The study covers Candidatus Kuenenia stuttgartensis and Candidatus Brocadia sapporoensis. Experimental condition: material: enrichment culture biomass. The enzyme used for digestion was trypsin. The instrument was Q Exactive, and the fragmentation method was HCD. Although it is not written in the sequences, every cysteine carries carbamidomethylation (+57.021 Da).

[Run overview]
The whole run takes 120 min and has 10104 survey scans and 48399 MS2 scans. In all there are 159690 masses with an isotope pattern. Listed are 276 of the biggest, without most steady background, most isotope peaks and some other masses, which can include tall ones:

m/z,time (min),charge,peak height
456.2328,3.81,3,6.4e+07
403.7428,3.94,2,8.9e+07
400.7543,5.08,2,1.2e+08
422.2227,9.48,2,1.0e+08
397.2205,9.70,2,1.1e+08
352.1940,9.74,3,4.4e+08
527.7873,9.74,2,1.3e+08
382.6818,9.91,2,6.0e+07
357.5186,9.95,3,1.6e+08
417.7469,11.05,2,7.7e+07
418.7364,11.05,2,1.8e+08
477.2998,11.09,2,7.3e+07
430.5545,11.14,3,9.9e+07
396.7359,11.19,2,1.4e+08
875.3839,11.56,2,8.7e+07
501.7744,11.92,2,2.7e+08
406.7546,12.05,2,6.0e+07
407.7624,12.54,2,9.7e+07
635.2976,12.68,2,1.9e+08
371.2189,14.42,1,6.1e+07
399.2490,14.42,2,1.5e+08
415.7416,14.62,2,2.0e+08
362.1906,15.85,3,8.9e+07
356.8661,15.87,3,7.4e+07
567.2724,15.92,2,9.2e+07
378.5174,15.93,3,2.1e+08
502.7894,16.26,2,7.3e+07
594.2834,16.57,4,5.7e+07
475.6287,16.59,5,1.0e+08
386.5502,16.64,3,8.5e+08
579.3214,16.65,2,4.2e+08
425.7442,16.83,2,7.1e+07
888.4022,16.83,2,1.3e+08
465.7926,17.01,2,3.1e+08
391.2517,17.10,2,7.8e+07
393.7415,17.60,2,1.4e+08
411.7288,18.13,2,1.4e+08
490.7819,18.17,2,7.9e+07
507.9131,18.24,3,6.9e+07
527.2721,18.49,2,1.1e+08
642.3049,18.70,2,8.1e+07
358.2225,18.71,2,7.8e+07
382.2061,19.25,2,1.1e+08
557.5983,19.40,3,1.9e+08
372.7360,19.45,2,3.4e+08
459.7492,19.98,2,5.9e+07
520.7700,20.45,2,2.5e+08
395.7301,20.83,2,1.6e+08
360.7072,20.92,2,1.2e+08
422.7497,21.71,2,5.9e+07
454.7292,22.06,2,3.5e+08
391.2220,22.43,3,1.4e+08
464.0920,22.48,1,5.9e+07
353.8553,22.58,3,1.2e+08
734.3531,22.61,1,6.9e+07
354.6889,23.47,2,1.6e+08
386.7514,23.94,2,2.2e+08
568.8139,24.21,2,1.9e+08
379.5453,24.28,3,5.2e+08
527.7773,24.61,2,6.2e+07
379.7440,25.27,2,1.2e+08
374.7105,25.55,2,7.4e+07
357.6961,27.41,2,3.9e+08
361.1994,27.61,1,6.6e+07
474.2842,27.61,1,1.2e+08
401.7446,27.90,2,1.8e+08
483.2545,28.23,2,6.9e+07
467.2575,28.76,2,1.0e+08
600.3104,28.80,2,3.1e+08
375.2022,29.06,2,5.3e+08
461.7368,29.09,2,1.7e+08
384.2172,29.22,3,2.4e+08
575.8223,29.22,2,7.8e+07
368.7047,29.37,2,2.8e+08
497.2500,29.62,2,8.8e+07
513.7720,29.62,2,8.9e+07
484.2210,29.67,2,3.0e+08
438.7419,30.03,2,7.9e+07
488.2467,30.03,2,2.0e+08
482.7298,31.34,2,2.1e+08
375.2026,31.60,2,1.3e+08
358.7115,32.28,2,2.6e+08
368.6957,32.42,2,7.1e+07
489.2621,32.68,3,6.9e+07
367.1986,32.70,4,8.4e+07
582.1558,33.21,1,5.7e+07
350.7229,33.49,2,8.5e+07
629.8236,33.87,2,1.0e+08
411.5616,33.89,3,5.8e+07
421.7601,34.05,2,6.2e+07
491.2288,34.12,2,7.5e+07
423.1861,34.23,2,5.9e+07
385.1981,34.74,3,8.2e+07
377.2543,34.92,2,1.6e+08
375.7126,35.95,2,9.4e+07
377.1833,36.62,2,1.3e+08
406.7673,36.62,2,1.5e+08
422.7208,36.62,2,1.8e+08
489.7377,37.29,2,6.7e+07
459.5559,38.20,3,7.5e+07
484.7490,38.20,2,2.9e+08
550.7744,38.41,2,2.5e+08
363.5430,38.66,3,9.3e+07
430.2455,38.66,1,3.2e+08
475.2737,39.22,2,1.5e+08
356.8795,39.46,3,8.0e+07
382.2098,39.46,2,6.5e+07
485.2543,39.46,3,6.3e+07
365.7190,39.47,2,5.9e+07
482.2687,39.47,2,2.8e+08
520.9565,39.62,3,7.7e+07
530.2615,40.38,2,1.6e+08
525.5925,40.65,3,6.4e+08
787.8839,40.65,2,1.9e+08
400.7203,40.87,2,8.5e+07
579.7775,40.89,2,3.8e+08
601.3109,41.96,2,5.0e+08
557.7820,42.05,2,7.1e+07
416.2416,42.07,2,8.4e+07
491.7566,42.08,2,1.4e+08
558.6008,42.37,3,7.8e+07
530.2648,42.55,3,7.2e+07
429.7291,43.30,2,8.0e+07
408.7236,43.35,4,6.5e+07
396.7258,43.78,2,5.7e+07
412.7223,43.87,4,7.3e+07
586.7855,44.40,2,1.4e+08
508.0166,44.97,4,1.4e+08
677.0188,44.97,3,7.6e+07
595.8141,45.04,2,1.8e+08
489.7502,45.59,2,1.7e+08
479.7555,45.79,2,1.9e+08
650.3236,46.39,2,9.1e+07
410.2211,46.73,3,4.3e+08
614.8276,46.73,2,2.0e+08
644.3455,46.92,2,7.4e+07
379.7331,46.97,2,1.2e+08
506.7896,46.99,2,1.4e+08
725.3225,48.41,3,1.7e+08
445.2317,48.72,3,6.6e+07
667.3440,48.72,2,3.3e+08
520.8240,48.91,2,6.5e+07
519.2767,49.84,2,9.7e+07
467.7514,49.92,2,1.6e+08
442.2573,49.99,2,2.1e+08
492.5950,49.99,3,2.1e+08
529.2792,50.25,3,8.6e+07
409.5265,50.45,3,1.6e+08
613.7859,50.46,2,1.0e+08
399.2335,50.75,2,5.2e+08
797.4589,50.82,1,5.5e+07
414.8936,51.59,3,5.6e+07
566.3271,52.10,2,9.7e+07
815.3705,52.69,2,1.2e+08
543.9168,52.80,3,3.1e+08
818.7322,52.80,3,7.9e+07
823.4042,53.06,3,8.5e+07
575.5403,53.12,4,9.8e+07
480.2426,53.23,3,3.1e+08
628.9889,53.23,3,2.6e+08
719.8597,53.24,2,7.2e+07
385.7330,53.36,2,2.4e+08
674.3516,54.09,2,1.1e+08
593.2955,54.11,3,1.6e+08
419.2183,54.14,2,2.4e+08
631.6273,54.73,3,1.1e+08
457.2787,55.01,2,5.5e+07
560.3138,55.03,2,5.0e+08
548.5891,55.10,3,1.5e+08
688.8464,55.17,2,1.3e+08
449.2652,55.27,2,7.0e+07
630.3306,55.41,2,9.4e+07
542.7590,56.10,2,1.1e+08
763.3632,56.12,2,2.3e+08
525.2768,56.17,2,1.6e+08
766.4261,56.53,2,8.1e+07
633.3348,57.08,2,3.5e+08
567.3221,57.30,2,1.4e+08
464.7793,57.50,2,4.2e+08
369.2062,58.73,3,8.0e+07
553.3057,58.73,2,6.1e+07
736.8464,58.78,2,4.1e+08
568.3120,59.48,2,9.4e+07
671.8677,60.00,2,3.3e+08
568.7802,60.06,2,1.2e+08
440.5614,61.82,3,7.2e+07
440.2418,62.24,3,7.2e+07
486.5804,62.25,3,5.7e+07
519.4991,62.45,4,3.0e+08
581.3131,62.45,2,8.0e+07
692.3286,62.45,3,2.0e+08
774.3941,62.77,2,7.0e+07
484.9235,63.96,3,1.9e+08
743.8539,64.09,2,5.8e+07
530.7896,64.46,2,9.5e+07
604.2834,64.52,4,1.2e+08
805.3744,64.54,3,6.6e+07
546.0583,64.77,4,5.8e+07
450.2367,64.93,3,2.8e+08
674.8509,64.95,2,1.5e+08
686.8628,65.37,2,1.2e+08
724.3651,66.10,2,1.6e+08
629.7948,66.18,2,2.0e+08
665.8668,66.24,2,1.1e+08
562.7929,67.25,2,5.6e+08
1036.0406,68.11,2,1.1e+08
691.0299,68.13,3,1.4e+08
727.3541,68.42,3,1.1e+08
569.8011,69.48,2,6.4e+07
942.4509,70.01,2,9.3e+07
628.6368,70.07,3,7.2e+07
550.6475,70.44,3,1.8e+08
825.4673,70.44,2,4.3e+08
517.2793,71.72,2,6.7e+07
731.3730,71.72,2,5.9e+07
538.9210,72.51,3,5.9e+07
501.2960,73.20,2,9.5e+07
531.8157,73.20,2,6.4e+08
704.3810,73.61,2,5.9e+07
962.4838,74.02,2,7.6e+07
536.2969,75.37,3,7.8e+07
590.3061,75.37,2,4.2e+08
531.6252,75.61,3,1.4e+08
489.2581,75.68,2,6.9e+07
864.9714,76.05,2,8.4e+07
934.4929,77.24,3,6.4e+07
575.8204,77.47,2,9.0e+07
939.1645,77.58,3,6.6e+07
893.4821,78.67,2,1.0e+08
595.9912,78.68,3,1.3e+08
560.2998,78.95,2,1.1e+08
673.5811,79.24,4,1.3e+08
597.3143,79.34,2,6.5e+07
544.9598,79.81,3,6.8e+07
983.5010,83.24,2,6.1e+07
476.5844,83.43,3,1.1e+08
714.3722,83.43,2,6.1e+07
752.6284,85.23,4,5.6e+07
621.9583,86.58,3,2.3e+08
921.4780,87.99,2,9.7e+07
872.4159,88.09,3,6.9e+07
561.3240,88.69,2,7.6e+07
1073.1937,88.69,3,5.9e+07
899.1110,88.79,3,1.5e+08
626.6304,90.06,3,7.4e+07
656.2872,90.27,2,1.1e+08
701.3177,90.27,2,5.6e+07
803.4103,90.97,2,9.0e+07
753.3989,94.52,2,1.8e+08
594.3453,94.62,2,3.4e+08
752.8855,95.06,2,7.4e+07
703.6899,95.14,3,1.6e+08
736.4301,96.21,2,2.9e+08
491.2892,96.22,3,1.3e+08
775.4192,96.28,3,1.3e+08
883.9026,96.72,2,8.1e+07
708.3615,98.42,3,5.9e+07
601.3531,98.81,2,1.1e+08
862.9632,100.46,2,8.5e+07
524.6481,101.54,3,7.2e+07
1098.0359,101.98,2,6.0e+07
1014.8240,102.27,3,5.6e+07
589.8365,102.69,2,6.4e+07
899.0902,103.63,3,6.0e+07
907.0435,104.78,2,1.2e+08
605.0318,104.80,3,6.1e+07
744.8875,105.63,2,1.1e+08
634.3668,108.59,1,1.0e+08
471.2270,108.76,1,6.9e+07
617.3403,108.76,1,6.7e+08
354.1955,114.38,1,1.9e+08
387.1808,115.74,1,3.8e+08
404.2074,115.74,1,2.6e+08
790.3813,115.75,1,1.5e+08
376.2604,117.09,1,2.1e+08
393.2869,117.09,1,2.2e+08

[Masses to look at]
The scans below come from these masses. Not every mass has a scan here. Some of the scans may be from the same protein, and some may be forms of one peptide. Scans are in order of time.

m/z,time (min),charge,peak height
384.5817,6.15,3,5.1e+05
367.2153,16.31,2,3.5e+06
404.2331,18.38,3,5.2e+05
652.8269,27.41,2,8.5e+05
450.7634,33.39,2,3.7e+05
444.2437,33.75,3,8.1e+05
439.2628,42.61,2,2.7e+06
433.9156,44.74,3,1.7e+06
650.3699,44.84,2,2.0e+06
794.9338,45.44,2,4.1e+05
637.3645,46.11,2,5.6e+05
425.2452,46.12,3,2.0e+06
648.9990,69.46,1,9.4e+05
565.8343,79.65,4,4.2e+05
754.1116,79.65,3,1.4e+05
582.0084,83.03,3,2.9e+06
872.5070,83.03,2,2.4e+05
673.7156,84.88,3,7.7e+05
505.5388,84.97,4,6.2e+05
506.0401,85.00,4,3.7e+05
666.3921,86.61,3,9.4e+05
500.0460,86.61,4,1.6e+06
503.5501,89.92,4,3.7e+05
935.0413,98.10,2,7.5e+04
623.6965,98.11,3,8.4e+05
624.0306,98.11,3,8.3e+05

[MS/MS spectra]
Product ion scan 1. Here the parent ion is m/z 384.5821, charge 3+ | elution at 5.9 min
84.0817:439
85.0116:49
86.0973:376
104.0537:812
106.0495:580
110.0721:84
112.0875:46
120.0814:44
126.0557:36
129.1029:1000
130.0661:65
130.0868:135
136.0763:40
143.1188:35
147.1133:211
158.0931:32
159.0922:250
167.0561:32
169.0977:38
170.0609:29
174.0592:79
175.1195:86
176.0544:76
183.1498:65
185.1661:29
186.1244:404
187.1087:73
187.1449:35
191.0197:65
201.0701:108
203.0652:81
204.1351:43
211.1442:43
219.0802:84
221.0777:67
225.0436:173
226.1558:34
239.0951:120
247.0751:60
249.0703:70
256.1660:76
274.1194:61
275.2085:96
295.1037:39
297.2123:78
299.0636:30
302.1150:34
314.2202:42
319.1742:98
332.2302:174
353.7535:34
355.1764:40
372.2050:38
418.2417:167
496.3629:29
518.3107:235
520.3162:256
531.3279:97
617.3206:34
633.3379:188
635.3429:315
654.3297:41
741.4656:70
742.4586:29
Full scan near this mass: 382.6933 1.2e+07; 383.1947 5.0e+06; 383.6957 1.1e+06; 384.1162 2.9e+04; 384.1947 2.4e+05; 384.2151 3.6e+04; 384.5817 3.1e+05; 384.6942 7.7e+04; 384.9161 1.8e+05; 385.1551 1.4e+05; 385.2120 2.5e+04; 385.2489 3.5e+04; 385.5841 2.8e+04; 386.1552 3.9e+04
Putative peptide: PKGKPIIVGSR [0.90]
Assignments:
- immonium K-NH3, 84.0817
- immonium L/I, 86.0973
- y4, 418.2417
- y3, 319.1742
- y5, 531.3279
- y1, 175.1195
- y7, 741.4656
- immonium R-NH3, 112.0875
- b2, 226.1558
- y1-NH3, 158.0931

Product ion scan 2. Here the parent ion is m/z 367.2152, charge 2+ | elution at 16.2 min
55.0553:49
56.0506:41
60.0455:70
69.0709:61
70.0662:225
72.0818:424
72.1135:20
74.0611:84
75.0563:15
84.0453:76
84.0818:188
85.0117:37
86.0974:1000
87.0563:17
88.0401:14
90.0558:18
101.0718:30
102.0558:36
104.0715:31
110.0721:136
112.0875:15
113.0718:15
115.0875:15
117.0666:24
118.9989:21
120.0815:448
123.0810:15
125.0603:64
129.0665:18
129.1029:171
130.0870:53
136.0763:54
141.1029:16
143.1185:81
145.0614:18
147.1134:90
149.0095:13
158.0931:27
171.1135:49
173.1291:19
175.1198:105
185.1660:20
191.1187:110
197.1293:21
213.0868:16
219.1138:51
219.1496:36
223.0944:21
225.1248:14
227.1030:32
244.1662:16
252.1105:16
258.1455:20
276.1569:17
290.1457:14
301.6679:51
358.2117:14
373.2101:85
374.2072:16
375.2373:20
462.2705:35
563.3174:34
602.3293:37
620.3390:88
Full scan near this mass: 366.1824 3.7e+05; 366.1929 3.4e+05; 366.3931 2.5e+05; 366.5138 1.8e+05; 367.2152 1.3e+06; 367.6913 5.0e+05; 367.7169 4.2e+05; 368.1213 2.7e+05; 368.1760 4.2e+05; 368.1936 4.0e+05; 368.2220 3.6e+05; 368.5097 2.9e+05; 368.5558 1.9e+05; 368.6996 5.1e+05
Putative peptide: IGTSSLR [0.98]
Assignments:
- immonium L/I, 86.0974
- y1, 175.1198
- y6, 620.3390
- immonium T, 74.0611
- a2, 143.1185
- immonium S, 60.0455
- y6-H2O(2+), 301.6679
- b2, 171.1135
- y6-H2O, 602.3293
- y4, 462.2705
- y5, 563.3174
- y1-NH3, 158.0931
- y3, 375.2373
- a3, 244.1662
- immonium R-NH3, 112.0875
- precursor-H2O(2+), 358.2117

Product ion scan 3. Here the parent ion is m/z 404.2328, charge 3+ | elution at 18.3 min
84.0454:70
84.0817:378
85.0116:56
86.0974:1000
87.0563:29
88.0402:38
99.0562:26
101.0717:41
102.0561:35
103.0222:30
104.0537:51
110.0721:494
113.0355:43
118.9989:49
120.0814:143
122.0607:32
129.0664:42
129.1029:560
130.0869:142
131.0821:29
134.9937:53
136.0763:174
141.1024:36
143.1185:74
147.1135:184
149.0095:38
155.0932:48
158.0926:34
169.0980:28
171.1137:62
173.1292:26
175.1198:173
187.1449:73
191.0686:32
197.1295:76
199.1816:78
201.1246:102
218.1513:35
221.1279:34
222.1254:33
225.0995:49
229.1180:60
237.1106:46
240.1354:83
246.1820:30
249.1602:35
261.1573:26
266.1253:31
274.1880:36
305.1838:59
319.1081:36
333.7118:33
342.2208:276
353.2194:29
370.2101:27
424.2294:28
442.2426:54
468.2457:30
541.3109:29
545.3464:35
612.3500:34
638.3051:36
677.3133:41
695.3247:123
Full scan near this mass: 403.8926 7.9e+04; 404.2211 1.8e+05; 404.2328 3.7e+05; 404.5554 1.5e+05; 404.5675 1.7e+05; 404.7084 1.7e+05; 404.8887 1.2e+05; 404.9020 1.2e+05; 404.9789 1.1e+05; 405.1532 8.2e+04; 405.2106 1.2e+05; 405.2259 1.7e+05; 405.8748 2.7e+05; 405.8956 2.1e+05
Putative peptide: EKIDLAVHSAK [0.99]
Assignments:
- immonium L/I, 86.0974
- y1-H2O, 129.1029
- immonium H, 110.0721
- immonium K-NH3, 84.0817
- y1, 147.1135
- y1-NH3, 130.0869
- y2-NH3, 201.1246
- b2-H2O, 240.1354
- immonium E-H2O, 84.0454
- y3, 305.1838
- y4, 442.2426
- immonium D, 88.0402
- a1, 102.0561
- y2, 218.1513
- y6, 612.3500
- b4-H2O, 468.2457
- y5, 541.3109
- b3-H2O, 353.2194
- y4-H2O, 424.2294

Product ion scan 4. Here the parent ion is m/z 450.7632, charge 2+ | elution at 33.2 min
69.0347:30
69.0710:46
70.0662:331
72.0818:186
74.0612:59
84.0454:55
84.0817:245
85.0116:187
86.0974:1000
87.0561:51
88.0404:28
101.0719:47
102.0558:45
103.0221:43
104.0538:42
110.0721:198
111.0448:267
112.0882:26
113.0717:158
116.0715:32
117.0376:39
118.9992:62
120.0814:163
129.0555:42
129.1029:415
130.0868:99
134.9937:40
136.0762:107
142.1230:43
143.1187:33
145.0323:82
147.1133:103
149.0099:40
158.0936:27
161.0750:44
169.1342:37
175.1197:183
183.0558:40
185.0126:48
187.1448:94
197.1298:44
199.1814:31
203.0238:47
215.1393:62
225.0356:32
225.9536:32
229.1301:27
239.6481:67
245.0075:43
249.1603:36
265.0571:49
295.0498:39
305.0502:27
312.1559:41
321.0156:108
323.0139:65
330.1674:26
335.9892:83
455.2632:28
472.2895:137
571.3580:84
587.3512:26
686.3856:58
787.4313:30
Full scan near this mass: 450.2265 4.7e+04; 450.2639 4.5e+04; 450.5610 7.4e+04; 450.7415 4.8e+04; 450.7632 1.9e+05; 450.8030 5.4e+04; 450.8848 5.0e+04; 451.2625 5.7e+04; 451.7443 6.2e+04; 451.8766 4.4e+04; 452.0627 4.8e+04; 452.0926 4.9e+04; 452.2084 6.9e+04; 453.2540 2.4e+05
Putative peptide: ITDVPLSR [0.85]
Assignments:
- immonium L/I, 86.0974
- immonium P, 70.0662
- immonium V, 72.0818
- y1, 175.1197
- y4, 472.2895
- a2, 187.1448
- y5, 571.3580
- b2, 215.1393
- immonium T, 74.0612
- y6, 686.3856
- b2-H2O, 197.1298
- b3-H2O, 312.1559
- y7, 787.4313
- y4-NH3, 455.2632
- immonium D, 88.0404
- y1-NH3, 158.0936
- b3, 330.1674
- immonium R-NH3, 112.0882

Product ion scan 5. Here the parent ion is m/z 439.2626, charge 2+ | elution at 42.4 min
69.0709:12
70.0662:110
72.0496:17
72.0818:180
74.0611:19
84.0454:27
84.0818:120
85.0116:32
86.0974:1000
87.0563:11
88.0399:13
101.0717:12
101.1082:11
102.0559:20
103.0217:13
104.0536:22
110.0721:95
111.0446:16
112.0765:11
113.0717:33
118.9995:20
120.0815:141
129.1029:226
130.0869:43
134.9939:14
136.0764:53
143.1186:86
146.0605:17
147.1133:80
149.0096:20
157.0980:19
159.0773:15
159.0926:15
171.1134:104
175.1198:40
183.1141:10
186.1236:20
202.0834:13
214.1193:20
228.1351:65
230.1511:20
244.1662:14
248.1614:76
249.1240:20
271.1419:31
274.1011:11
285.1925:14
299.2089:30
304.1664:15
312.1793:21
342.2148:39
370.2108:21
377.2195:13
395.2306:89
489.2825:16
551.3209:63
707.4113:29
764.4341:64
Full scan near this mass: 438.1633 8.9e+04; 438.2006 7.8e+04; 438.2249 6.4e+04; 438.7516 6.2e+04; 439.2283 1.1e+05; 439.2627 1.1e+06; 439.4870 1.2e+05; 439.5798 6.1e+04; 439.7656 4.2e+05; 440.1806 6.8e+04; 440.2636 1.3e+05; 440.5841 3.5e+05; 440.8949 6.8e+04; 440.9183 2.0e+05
Putative peptide: LGGVGVFTK [0.99]
Assignments:
- immonium L/I, 86.0974
- y1-H2O, 129.1029
- immonium V, 72.0818
- immonium F, 120.0815
- immonium K-NH3, 84.0818
- b2, 171.1134
- y3, 395.2306
- a2, 143.1186
- y1, 147.1133
- y2, 248.1614
- b3, 228.1351
- y8, 764.4341
- y5, 551.3209
- y1-NH3, 130.0869
- int(GGVG), 271.1419
- y7, 707.4113
- int(GGV), 214.1193
- y2-H2O, 230.1511
- int(FT), 249.1240
- int(GV), 157.0980
- immonium T, 74.0611
- int(GVF), 304.1664
- y3-H2O, 377.2195
- immonium K, 101.1082

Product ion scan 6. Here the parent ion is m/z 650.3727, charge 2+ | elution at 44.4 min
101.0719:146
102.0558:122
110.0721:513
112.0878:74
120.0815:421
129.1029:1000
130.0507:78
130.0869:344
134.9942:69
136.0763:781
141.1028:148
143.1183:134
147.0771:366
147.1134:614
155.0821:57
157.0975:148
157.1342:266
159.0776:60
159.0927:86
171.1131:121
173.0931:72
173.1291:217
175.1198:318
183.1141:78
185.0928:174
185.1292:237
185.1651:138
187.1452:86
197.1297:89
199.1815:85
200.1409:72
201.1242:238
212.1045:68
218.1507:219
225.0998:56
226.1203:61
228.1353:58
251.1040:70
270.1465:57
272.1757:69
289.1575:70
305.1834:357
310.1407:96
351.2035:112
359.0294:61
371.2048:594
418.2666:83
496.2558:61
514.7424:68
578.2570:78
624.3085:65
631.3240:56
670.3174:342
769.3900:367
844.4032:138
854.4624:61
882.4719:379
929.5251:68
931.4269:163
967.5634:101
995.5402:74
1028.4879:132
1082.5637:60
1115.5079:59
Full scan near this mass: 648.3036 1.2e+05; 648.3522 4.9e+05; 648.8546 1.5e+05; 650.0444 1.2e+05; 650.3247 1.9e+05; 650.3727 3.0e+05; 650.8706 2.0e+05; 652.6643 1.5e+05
Putative peptide: RVDPSDVLISAK [0.99]
Assignments:
- y1-H2O, 129.1029
- y1, 147.1134
- b3, 371.2048
- b8, 882.4719
- b7, 769.3900
- y3, 305.1834
- y1-NH3, 130.0869
- b6, 670.3174
- y2-NH3, 201.1242
- y2, 218.1507
- y4, 418.2666
- immonium R-NH3, 112.0878
- y2-H2O, 200.1409
- y9, 929.5251
Further peaks fit a co-eluting peptide: ALSPSGYQSSFR (2+), giving y1 175.1198, b2 185.1292, y4 496.2558, y5 624.3085, y7 844.4032, y8 931.4269, y9 1028.4879, y10 1115.5079

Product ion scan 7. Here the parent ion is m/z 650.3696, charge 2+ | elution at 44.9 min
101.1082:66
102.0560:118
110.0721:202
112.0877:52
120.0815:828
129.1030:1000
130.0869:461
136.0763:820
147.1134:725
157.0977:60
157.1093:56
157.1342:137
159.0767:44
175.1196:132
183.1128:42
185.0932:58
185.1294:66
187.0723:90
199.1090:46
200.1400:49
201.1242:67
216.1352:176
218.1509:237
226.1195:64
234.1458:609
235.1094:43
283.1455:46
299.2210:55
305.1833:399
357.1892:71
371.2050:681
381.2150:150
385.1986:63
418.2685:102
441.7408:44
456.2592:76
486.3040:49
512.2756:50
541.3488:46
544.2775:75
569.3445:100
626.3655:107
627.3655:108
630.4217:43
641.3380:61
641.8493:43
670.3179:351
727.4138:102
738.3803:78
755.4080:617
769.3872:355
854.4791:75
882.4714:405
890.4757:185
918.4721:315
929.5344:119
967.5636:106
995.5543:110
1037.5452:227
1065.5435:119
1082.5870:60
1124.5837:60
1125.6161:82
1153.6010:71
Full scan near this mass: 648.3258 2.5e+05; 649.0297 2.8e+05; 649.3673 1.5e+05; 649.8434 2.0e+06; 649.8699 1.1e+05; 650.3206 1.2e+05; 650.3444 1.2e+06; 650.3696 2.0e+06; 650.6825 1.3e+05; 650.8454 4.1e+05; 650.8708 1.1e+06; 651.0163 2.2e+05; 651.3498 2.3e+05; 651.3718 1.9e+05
Same precursor as scan 6 and at about the same time. The peaks in common include that scan's b6, b7, b8, y1, y2, y3, y4 and y9.
Putative peptide: RVDPSDVLISAK [0.99]
Assignments:
- y1-H2O, 129.1030
- y1, 147.1134
- b3, 371.2050
- y1-NH3, 130.0869
- b8, 882.4714
- y3, 305.1833
- b7, 769.3872
- b6, 670.3179
- y2, 218.1509
- y9, 929.5344
- b9, 995.5543
- a9, 967.5636
- y4, 418.2685
- y11-H2O, 1125.6161
- a8, 854.4791
- y2-NH3, 201.1242
- immonium K, 101.1082
- b7(2+), 385.1986
- b10, 1082.5870
- immonium R-NH3, 112.0877
- int(PSDVL), 512.2756
- y2-H2O, 200.1400
- b8(2+), 441.7408
- y6, 630.4217
Further peaks fit a co-eluting peptide: RAEVIGEYFSK (2+), giving y2 234.1458, b3 357.1892, y3 381.2150, b4 456.2592, y4 544.2775, b5 569.3445, b6 626.3655, b7 755.4080, b8 918.4721, b9 1065.5435

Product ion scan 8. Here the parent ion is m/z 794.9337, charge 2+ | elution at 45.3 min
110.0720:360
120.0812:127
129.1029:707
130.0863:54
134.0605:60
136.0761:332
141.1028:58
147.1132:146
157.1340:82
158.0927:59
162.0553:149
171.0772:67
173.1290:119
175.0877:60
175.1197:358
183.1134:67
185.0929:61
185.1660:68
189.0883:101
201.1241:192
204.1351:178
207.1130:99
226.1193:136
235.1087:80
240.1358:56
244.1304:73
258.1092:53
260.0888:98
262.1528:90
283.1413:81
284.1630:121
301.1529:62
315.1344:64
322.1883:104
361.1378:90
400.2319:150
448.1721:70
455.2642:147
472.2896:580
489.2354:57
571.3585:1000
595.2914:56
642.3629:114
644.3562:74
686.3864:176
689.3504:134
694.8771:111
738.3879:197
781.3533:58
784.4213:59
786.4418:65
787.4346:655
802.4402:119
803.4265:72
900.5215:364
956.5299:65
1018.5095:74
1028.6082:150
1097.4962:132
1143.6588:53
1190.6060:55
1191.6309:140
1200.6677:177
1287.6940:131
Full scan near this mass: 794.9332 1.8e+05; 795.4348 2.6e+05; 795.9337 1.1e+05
Compared with scan 4, the neutral mass is about 688.34 Da heavier. The peaks in common include that scan's y1, y4, y5, y6 and y7. Moved by the same mass: that scan's b3 to 1018.5095 (b10 here).
Putative peptide: ISTSGDKITDVPLSR [0.99]
Assignments:
- y5, 571.3585
- y7, 787.4346
- y4, 472.2896
- y8, 900.5215
- y1, 175.1197
- y14(2+), 738.3879
- b2, 201.1241
- y11, 1200.6677
- y6, 686.3864
- y9, 1028.6082
- y4-NH3, 455.2642
- b7, 689.3504
- y12, 1287.6940
- b3-H2O, 284.1630
- b8, 802.4402
- a2, 173.1290
- y13(2+), 694.8771
- int(ST), 189.0883
- int(SGD), 260.0888
- int(TSGD), 361.1378
- y2, 262.1528
- y12(2+), 644.3562
- b10, 1018.5095
- int(DK), 244.1304
- b2-H2O, 183.1134
- int(ST-H2O), 171.0772
- int(GDK), 301.1529
- b8-H2O, 784.4213
- y1-NH3, 158.0927

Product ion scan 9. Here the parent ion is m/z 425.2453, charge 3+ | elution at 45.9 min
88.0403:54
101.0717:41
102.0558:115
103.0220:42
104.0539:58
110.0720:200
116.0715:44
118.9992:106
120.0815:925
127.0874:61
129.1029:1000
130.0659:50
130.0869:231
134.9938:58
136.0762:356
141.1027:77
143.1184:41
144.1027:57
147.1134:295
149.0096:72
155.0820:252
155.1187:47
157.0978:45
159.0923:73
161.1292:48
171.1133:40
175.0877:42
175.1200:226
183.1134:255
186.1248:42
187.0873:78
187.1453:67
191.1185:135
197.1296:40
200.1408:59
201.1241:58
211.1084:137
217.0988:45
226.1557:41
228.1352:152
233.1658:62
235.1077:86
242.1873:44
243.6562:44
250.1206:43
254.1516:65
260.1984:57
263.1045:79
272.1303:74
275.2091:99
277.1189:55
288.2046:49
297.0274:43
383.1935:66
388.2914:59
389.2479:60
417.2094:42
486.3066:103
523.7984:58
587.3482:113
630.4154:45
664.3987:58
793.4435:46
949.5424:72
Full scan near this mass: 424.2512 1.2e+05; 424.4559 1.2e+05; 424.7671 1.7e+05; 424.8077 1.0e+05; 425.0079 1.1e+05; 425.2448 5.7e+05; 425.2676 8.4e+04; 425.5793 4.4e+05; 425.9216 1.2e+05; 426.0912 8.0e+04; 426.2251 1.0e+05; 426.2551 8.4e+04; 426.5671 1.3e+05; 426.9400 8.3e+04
Putative peptide: LNPGVEFEIKK [0.99]
Assignments:
- y1-H2O, 129.1029
- immonium F, 120.0815
- y1, 147.1134
- y1-NH3, 130.0869
- b2, 228.1352
- b2-NH3, 211.1084
- immonium E, 102.0558
- y2, 275.2091
- y8, 949.5424
- int(PGVE), 383.1935
- int(PGV), 254.1516
- y3, 388.2914
- a2, 200.1408
- y5, 664.3987
- y9(2+), 523.7984
- y6, 793.4435

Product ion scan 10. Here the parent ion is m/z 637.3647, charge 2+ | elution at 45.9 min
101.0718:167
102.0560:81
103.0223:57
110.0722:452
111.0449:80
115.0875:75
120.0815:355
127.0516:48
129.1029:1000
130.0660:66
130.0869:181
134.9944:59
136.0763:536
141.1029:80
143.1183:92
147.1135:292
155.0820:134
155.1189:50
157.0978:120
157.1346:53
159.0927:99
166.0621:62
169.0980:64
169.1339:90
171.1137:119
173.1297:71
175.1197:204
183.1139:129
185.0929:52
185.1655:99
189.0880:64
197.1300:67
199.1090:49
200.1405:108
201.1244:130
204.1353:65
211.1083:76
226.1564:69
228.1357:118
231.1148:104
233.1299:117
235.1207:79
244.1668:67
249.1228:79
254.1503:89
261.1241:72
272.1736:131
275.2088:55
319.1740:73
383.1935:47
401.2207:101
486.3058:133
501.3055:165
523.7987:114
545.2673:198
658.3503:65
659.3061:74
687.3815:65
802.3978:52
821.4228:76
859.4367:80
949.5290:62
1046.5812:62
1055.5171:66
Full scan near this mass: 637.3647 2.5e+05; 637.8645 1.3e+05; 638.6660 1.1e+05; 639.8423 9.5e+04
The same neutral mass as scan 9, in a different charge state and at about the same time. Shared peaks include scan 9's b2, y1, y2, y8 and y9(2+).
Putative peptide: LNPGVEFEIKK [0.90]
Assignments:
- y1-H2O, 129.1029
- immonium F, 120.0815
- y1, 147.1135
- y1-NH3, 130.0869
- b2, 228.1357
- y9(2+), 523.7987
- a2, 200.1405
- immonium E, 102.0560
- b2-NH3, 211.1083
- y9, 1046.5812
- y8, 949.5290
- y2, 275.2088

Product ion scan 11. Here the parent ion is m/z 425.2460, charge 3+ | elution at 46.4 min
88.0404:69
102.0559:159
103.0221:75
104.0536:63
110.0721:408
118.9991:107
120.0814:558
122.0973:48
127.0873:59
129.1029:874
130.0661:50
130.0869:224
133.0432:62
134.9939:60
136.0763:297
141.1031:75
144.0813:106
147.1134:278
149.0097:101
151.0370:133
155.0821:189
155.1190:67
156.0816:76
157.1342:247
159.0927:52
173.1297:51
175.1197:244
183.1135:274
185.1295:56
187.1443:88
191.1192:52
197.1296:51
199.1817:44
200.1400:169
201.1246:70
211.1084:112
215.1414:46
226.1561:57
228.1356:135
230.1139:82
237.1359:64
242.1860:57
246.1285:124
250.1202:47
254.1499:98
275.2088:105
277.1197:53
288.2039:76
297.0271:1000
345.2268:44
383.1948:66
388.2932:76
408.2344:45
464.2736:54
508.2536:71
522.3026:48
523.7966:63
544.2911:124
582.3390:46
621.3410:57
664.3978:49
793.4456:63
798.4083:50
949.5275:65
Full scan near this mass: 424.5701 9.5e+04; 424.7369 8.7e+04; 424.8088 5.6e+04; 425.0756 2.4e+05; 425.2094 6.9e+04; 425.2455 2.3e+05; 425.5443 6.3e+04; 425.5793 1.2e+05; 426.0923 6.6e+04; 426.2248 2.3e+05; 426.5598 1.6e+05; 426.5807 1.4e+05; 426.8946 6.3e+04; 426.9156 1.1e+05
The same neutral mass as scan 10, in a different charge state and at about the same time. Recurring here: scan 10's b2, y1, y2, y8 and y9(2+).
Putative peptide: LNPGVEFEIKK [0.99]
Assignments:
- y1-H2O, 129.1029
- immonium F, 120.0814
- y1, 147.1134
- y1-NH3, 130.0869
- a2, 200.1400
- immonium E, 102.0559
- b2, 228.1356
- b2-NH3, 211.1084
- y2, 275.2088
- int(PGV), 254.1499
- y3, 388.2932
- int(PGVE), 383.1948
- y8, 949.5275
- y9(2+), 523.7966
- y6, 793.4456
- y5, 664.3978

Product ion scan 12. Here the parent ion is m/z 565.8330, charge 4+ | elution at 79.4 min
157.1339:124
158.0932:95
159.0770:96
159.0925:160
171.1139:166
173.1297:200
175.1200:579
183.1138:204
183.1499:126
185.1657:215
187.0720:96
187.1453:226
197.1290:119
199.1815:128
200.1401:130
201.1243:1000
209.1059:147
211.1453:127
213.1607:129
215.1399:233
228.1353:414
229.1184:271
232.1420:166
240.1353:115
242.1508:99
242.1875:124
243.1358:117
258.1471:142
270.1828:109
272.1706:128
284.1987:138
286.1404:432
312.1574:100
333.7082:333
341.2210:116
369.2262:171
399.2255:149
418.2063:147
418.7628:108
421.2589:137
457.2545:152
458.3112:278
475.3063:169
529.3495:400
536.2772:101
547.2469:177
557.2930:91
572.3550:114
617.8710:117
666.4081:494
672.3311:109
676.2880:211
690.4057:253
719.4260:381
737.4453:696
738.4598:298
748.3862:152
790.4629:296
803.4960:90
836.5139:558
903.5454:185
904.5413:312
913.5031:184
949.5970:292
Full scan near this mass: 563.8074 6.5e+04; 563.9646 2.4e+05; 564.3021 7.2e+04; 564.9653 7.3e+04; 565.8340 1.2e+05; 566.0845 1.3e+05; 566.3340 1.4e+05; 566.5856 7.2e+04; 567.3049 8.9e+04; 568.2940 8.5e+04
Putative peptide: LKKLEADDLDGIIVAHAGLIR [0.99]
Assignments:
- y7, 737.4453
- y1, 175.1200
- y8, 836.5139
- y6, 666.4081
- int(LDG), 286.1404
- y5, 529.3495
- y6(2+), 333.7082
- y9, 949.5970
- y4, 458.3112
- b8, 913.5031
- y7(2+), 369.2262
- y9(2+), 475.3063
- b8(2+), 457.2545
- int(LDGI), 399.2255
- int(GII), 284.1987
- int(IVAH), 421.2589
- b2, 242.1875
- y12(2+), 617.8710
- y8(2+), 418.7628
- int(AGL), 242.1508
- y1-NH3, 158.0932

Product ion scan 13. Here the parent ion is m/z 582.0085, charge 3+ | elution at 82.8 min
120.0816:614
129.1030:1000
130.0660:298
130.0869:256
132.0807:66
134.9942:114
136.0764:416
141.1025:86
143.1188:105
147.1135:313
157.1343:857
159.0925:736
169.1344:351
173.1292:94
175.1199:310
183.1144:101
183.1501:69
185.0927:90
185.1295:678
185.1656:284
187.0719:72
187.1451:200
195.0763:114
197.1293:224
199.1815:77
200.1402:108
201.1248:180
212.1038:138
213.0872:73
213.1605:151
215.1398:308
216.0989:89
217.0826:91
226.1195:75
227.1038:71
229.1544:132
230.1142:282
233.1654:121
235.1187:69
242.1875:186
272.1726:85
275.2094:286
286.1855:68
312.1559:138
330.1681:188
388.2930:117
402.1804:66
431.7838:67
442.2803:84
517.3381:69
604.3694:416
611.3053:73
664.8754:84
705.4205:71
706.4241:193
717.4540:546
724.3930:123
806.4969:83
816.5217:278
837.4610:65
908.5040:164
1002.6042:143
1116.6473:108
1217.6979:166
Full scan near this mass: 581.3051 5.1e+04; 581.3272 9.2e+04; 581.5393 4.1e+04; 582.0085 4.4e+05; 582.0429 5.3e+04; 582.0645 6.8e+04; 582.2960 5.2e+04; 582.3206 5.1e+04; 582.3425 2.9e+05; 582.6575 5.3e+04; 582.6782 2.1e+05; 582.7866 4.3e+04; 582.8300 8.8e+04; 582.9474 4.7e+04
Putative peptide: LALTQTNWVISELKK [0.99]
Assignments:
- y1-H2O, 129.1030
- a2, 157.1343
- immonium W, 159.0925
- b2, 185.1295
- y6, 717.4540
- y5, 604.3694
- y1, 147.1135
- y2, 275.2094
- y7, 816.5217
- y1-NH3, 130.0869
- int(ISE), 330.1681
- y10, 1217.6979
- y8, 1002.6042
- int(ISE-H2O), 312.1559
- y3, 388.2930
- y9, 1116.6473
- y4, 517.3381
- int(TNW), 402.1804

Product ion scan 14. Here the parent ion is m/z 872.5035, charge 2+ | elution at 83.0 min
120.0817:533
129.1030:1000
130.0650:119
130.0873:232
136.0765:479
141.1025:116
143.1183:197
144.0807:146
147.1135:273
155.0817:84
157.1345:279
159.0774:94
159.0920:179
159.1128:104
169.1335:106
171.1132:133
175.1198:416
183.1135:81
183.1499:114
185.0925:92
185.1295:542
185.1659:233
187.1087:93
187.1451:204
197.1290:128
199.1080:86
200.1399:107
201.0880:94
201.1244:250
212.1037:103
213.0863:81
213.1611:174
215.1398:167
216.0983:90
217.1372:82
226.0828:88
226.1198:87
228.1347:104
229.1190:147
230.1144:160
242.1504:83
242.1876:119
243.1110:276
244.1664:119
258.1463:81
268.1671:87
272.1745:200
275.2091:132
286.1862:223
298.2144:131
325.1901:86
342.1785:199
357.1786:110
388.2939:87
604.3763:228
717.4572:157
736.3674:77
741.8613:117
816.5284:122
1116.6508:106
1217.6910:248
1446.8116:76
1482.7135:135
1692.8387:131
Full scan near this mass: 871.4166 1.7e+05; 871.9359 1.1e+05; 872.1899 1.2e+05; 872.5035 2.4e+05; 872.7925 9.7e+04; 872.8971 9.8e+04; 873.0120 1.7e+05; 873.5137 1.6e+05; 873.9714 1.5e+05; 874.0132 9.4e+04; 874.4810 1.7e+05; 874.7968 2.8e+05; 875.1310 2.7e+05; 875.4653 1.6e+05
The same neutral mass as scan 13, in a different charge state and at about the same time. Shared peaks include scan 13's y1, y2, y3, y5, y6, y7, y9 and y10.
Putative peptide: LALTQTNWVISELKK [0.90]
Assignments:
- y1-H2O, 129.1030
- b2, 185.1295
- a2, 157.1345
- y1, 147.1135
- y10, 1217.6910
- y1-NH3, 130.0873
- y5, 604.3763
- immonium W, 159.0920
- y6, 717.4572
- y2, 275.2091
- b3, 298.2144
- y7, 816.5284
- y9, 1116.6508
- y3, 388.2939
- y12, 1446.8116

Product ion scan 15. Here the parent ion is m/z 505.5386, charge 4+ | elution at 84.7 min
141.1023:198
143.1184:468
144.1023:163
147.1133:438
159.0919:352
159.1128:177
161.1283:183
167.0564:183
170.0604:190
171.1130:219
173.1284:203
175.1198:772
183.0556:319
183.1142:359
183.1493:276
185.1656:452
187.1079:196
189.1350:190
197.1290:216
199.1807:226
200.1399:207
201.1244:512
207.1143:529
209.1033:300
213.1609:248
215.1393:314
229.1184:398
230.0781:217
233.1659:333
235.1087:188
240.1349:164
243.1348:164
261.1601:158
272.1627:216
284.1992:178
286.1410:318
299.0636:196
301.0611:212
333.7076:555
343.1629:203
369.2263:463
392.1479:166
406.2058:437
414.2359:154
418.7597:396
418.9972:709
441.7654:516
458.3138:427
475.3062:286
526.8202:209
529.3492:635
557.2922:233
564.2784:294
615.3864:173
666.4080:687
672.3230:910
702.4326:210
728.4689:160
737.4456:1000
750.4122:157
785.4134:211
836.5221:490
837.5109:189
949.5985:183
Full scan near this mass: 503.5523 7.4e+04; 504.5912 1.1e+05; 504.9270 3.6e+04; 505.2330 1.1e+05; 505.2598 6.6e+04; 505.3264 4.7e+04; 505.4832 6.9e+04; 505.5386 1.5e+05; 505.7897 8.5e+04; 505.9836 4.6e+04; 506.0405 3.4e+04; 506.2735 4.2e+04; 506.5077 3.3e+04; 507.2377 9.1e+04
Compared with scan 12, this peptide measures about 241.18 Da lighter. Recurring here: that scan's y6, y6(2+), y7, y7(2+), y8, y8(2+), y9 and y9(2+). Moved by the same mass: that scan's b8 to 672.3230 (b6 here).
Putative peptide: KLEADDLDGIIVAHAGLIR [0.99]
Assignments:
- y7, 737.4456
- b6, 672.3230
- y1, 175.1198
- y6, 666.4080
- y5, 529.3492
- y6(2+), 333.7076
- y8, 836.5221
- y7(2+), 369.2263
- y4, 458.3138
- y8(2+), 418.7597
- int(LDG), 286.1410
- y9(2+), 475.3062
- b5, 557.2922
- b7, 785.4134
- y9, 949.5985
- int(GII), 284.1992

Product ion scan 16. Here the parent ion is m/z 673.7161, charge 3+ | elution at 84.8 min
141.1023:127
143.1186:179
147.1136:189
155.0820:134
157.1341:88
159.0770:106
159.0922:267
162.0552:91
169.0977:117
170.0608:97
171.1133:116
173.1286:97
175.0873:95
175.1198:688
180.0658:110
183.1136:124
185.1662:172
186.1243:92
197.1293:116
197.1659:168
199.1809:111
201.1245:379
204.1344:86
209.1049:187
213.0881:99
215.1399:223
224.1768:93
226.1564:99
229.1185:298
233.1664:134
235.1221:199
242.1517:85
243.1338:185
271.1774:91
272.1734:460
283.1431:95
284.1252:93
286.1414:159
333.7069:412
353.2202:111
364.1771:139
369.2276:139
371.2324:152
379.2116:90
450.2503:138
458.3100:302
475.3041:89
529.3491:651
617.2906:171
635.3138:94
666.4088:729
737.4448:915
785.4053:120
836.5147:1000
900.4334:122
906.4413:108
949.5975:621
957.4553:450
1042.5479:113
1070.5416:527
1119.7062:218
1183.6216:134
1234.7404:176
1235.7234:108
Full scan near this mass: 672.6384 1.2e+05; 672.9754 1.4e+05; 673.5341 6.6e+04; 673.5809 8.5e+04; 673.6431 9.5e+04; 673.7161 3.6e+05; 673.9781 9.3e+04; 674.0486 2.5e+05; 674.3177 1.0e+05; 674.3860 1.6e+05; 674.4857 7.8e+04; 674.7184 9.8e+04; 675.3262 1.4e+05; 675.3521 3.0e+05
Same neutral mass as scan 15, in a different charge state and at about the same time. Recurring here: scan 15's y5, y6, y6(2+), y7, y7(2+), y8, y9 and y9(2+).
Putative peptide: KLEADDLDGIIVAHAGLIR [0.99]
Assignments:
- y8, 836.5147
- y7, 737.4448
- y6, 666.4088
- y1, 175.1198
- y5, 529.3491
- y9, 949.5975
- b10, 1070.5416
- b9, 957.4553
- y6(2+), 333.7069
- int(DL-CO), 201.1245
- y4, 458.3100
- int(DL), 229.1185
- int(LE-CO), 215.1399
- y11, 1119.7062
- int(AH), 209.1049
- int(LE), 243.1338
- int(GI-CO), 143.1186
- y12, 1234.7404
- int(LDG), 286.1414
- b3, 371.2324
- y7(2+), 369.2276
- b11, 1183.6216
- b8, 900.4334
- b7, 785.4053
- int(GI), 171.1133
- a10, 1042.5479
- b3-H2O, 353.2202
- b2-H2O, 224.1768
- y2-NH3, 271.1774
- int(VAHA), 379.2116
- y9(2+), 475.3041
- int(AGL), 242.1517

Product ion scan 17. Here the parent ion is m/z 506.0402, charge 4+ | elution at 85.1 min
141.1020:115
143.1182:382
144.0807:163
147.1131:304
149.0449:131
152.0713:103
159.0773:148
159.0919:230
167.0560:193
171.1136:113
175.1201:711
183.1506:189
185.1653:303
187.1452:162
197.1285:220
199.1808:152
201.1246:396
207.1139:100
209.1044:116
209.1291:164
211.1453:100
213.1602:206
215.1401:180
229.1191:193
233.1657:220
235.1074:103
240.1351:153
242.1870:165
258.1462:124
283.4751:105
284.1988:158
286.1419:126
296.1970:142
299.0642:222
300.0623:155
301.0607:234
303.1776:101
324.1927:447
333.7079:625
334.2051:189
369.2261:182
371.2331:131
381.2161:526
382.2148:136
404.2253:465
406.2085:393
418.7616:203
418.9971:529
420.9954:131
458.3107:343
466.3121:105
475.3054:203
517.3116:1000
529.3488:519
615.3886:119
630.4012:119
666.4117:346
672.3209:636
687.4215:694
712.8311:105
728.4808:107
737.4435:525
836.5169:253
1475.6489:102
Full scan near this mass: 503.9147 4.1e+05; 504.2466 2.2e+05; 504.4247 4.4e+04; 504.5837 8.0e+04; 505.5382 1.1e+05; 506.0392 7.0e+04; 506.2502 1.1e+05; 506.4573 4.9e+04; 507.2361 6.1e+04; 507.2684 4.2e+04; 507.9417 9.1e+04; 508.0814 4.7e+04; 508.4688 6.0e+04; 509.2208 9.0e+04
Putative peptide: KLEADDLDGIIVAHAGLIR at M+2 [0.99]
Assignments:
- y1, 175.1201
- b6, 672.3209
- y6(2+), 333.7079
- y7, 737.4435
- y5, 529.3488
- y6, 666.4117
- y4, 458.3107
- y8, 836.5169
- y9(2+), 475.3054
- y8(2+), 418.7616
- y7(2+), 369.2261
- b2, 242.1870
- int(GII), 284.1988
- b3, 371.2331
- int(LDG), 286.1419

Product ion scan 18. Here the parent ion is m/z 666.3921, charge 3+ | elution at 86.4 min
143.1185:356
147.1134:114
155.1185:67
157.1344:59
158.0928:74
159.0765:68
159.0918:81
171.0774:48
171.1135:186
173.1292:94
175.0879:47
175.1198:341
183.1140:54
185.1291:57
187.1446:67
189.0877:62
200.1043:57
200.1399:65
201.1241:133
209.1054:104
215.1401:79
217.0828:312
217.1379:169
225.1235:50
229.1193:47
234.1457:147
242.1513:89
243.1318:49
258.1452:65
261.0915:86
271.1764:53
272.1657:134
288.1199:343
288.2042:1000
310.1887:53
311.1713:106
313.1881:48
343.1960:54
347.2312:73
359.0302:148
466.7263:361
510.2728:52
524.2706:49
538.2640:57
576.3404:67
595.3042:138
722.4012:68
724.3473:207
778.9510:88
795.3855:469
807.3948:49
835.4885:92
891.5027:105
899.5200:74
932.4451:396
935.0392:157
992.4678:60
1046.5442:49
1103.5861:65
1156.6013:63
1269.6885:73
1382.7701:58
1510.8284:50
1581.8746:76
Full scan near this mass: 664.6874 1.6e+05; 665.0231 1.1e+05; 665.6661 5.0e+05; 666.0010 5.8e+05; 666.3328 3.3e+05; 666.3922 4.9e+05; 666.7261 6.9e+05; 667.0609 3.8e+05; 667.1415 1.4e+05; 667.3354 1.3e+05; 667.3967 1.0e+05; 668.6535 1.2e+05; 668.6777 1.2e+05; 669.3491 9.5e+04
Putative peptide: KAQLLALRPDFEIVDLR [0.99]
Assignments:
- y2, 288.2042
- y1, 175.1198
- y16(2+), 935.0392
- b3-NH3, 311.1713
- y7, 891.5027
- y14(2+), 835.4885
- y13(2+), 778.9510
- y15(2+), 899.5200
- y1-NH3, 158.0928
- y12(2+), 722.4012
- y9, 1103.5861
- b2, 200.1399
- b12, 1382.7701
- b2-NH3, 183.1140
- b3-H2O, 310.1887
- y2-NH3, 271.1764
- int(AQL), 313.1881

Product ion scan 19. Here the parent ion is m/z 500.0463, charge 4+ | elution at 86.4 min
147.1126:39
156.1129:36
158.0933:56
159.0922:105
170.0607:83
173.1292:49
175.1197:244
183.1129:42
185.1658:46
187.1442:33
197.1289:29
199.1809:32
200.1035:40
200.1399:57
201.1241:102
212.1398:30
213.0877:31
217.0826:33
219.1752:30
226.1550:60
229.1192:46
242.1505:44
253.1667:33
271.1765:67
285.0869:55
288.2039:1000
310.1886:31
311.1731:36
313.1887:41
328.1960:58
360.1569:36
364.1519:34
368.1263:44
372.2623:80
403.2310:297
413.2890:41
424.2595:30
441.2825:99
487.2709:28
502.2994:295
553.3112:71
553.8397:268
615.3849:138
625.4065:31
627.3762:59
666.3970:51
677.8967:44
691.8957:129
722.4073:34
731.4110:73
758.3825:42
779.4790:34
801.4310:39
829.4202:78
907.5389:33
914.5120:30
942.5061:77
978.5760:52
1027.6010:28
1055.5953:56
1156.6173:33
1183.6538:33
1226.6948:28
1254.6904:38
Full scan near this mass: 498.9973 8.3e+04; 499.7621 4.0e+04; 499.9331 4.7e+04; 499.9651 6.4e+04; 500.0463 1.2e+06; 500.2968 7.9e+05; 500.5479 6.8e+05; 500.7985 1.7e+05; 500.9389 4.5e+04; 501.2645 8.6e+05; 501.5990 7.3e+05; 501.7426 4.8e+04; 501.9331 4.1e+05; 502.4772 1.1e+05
Same neutral mass as scan 18, in a different charge state and at about the same time. Recurring here: scan 18's b2, y1, y2 and y12(2+).
Putative peptide: KAQLLALRPDFEIVDLR [0.99]
Assignments:
- y2, 288.2039
- y3, 403.2310
- y4, 502.2994
- b10(2+), 553.8397
- y1, 175.1197
- y5, 615.3849
- b12(2+), 691.8957
- int(DL-CO), 201.1241
- b4, 441.2825
- y2-NH3, 271.1765
- b11(2+), 627.3762
- b3, 328.1960
- b2, 200.1399
- y1-NH3, 158.0933
- precursor(3+), 666.3970
- int(DL), 229.1192
- int(QL), 242.1505
- b2-NH3, 183.1129
- int(AQL), 313.1887
- a4, 413.2890
- int(AQ), 200.1035
- b3-NH3, 311.1731
- int(PDF), 360.1569
- y12(2+), 722.4073
- b6, 625.4065
- b3-H2O, 310.1886
- int(PD), 213.0877
- b4-NH3, 424.2595
- b4-H2O(2+), 212.1398

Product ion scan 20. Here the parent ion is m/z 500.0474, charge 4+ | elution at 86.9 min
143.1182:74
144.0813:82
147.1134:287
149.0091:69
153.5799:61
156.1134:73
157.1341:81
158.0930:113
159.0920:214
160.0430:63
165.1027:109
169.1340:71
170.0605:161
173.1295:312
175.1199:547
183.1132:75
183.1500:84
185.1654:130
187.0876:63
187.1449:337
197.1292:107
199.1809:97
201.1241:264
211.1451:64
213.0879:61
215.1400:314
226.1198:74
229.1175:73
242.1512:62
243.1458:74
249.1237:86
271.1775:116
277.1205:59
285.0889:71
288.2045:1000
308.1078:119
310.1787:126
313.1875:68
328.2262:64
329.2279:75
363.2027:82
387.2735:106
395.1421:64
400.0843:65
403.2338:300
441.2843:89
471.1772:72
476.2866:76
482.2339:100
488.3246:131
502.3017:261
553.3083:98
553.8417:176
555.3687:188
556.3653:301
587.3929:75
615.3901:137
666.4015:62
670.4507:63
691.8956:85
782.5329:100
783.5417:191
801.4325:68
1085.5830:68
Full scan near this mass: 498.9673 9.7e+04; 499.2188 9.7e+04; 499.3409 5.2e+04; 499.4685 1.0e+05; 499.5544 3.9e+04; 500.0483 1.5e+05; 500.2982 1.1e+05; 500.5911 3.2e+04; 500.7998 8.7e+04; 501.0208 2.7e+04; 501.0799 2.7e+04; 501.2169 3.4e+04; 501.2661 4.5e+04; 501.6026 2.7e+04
The same precursor as scan 19 and at about the same time. Shared peaks include that scan's b4, b10(2+), b12(2+), y1, y2, y3, y4 and y5.
Putative peptide: KAQLLALRPDFEIVDLR [0.90]
Assignments:
- y2, 288.2045
- y1, 175.1199
- y3, 403.2338
- y4, 502.3017
- b10(2+), 553.8417
- y5, 615.3901
- y2-NH3, 271.1775
- y1-NH3, 158.0930
- b4, 441.2843
- b12(2+), 691.8956
- b2-NH3, 183.1132
- int(AQL), 313.1875

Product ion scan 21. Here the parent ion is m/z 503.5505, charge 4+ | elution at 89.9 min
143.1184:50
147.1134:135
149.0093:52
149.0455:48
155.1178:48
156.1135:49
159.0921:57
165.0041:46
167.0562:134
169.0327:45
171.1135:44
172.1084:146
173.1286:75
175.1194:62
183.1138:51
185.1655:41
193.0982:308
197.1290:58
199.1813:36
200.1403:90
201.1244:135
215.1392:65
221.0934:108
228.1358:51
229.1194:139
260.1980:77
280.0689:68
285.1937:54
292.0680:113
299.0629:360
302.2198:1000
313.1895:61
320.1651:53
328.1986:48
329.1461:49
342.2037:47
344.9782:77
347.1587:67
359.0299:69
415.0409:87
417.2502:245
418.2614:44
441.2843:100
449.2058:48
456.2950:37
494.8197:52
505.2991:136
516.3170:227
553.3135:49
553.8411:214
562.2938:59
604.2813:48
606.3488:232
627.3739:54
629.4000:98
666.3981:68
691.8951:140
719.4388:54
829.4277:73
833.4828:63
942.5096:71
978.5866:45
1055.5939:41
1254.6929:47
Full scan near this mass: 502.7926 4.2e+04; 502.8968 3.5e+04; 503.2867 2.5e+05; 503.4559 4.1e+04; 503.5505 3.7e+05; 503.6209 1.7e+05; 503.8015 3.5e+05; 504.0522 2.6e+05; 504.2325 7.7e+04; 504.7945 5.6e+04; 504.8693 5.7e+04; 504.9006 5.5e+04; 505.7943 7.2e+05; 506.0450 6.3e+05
Against scan 20, the neutral mass is about 14.01 Da heavier. The peaks in common include scan 20's b4, b10(2+) and b12(2+). Moved by the same mass: that scan's y2 to 302.2198, y3 to 417.2502, y4 to 516.3170, y5 to 629.4000.
Putative peptide: KAQLLALRPDFEIVDLR[Methyl] [0.85]
Assignments:
- y2, 302.2198
- y3, 417.2502
- y4, 516.3170
- b10(2+), 553.8411
- y1-NH3, 172.1084
- b12(2+), 691.8951
- b4, 441.2843
- y5, 629.4000
- b2, 200.1403
- int(AQL), 313.1895
- b11(2+), 627.3739
- y2-NH3, 285.1937
- b2-NH3, 183.1138
- b3, 328.1986
- int(EIV), 342.2037

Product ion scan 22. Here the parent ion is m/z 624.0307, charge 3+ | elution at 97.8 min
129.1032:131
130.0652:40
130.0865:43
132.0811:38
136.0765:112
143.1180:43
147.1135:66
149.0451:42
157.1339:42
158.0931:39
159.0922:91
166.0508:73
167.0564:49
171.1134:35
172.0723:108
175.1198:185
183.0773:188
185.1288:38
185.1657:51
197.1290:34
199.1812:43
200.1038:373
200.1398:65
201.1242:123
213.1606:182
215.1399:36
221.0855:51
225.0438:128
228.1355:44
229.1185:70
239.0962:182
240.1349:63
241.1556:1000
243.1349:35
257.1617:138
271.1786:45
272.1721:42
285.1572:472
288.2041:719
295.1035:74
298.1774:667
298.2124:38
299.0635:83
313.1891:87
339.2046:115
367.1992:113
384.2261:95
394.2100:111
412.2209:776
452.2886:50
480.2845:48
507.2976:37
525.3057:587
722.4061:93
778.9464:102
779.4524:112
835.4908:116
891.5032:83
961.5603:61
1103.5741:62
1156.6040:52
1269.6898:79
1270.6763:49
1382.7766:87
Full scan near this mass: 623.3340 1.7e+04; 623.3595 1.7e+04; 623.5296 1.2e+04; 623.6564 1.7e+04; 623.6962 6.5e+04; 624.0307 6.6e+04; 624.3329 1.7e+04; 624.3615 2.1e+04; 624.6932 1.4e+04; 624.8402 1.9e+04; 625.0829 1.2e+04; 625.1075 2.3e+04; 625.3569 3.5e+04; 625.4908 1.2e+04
Putative peptide: AQLLALRPDFEIVDLR at M+1 [0.90]
Assignments:
- y2, 288.2041
- b2, 200.1038
- b2-NH3, 183.0773
- y1, 175.1198
- y14(2+), 835.4908
- y13(2+)+i, 779.4524
- y13(2+), 778.9464
- y12(2+), 722.4061
- b3, 313.1891
- y7, 891.5032
- y9, 1103.5741
- b9-NH3, 961.5603
- b5-NH3, 480.2845
- y2-NH3, 271.1786
- y1-NH3, 158.0931
- int(LLA), 298.2124

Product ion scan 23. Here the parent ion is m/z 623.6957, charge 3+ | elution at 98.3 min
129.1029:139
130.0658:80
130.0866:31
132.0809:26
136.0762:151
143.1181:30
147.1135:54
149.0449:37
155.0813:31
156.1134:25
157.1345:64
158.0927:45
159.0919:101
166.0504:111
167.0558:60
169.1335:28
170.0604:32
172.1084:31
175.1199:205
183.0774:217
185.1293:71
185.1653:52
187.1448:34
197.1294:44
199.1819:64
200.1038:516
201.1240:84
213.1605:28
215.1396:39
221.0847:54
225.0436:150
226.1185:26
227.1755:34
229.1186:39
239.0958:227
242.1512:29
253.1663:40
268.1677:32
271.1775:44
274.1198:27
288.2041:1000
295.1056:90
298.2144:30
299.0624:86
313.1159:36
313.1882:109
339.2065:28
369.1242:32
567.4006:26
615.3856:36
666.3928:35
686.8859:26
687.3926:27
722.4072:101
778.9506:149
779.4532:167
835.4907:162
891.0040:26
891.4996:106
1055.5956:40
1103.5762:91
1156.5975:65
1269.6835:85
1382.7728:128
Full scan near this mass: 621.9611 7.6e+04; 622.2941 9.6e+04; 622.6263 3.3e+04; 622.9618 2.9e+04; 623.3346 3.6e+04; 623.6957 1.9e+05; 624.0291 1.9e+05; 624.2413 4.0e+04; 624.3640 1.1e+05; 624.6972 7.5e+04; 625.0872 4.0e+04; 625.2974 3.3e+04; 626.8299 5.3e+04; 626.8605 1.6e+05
Compared with scan 18, this peptide measures about 128.09 Da lighter. Recurring here: scan 18's y1, y2, y7, y9, y12(2+), y13(2+) and y14(2+).
Putative peptide: AQLLALRPDFEIVDLR [0.99]
Assignments:
- y2, 288.2041
- b2, 200.1038
- b2-NH3, 183.0774
- y1, 175.1199
- y13(2+)+i, 779.4532
- y14(2+), 835.4907
- y13(2+), 778.9506
- b3, 313.1882
- y7, 891.4996
- y12(2+), 722.4072
- y9, 1103.5762
- int(DL-CO), 201.1240
- int(LA), 185.1293
- int(LL-CO), 199.1819
- int(LA-CO), 157.1345
- int(IV-CO), 185.1653
- y1-NH3, 158.0927
- y2-NH3, 271.1775
- int(DL), 229.1186
- y5, 615.3856
- int(LL), 227.1755
- a2, 172.1084
- int(LLA), 298.2144
- int(QL), 242.1512
- int(IV), 213.1605
- y11(2+)+i, 687.3926
- y11(2+), 686.8859
- y15-NH3(2+), 891.0040

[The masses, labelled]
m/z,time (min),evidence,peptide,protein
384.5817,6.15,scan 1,PKGKPIIVGSR,HemC
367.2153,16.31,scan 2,IGTSSLR,HemC
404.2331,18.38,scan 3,EKIDLAVHSAK,HemC
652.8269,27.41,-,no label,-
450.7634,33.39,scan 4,ITDVPLSR,HemC
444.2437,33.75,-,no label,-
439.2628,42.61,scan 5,LGGVGVFTK,HemC
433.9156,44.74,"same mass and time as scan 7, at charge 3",RVDPSDVLISAK,HemC
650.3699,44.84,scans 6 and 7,RVDPSDVLISAK,HemC
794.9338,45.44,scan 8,ISTSGDKITDVPLSR,HemC
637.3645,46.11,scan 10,LNPGVEFEIKK,HemC
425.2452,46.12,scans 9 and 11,LNPGVEFEIKK,HemC
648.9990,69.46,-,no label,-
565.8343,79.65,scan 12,LKKLEADDLDGIIVAHAGLIR,HemC
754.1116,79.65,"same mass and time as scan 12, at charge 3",LKKLEADDLDGIIVAHAGLIR,HemC
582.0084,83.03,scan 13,LALTQTNWVISELKK,HemC
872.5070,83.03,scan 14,LALTQTNWVISELKK,HemC
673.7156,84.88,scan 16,KLEADDLDGIIVAHAGLIR,HemC
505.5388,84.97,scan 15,KLEADDLDGIIVAHAGLIR,HemC
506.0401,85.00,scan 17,KLEADDLDGIIVAHAGLIR at M+2,HemC
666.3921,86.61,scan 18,KAQLLALRPDFEIVDLR,HemC
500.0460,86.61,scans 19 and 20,KAQLLALRPDFEIVDLR,HemC
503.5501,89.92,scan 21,KAQLLALRPDFEIVDLR[Methyl],HemC
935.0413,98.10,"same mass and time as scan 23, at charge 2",AQLLALRPDFEIVDLR,HemC
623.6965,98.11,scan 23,AQLLALRPDFEIVDLR,HemC
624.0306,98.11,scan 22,AQLLALRPDFEIVDLR at M+1,HemC

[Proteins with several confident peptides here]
- Scans 1, 2, 3, 4, 5, 6, 7, 8, 9, 10, 11, 12, 13, 14, 15, 16, 17, 18, 19, 20, 21, 22 and 23: 13 peptides of Porphobilinogen deaminase (HemC, Q1Q7D2, Kuenenia stuttgartiensis). These scans cover residues 5-15, 19-68, 77-87, 105-116, 129-135, 137-153 and 160-180 of its 319 residues.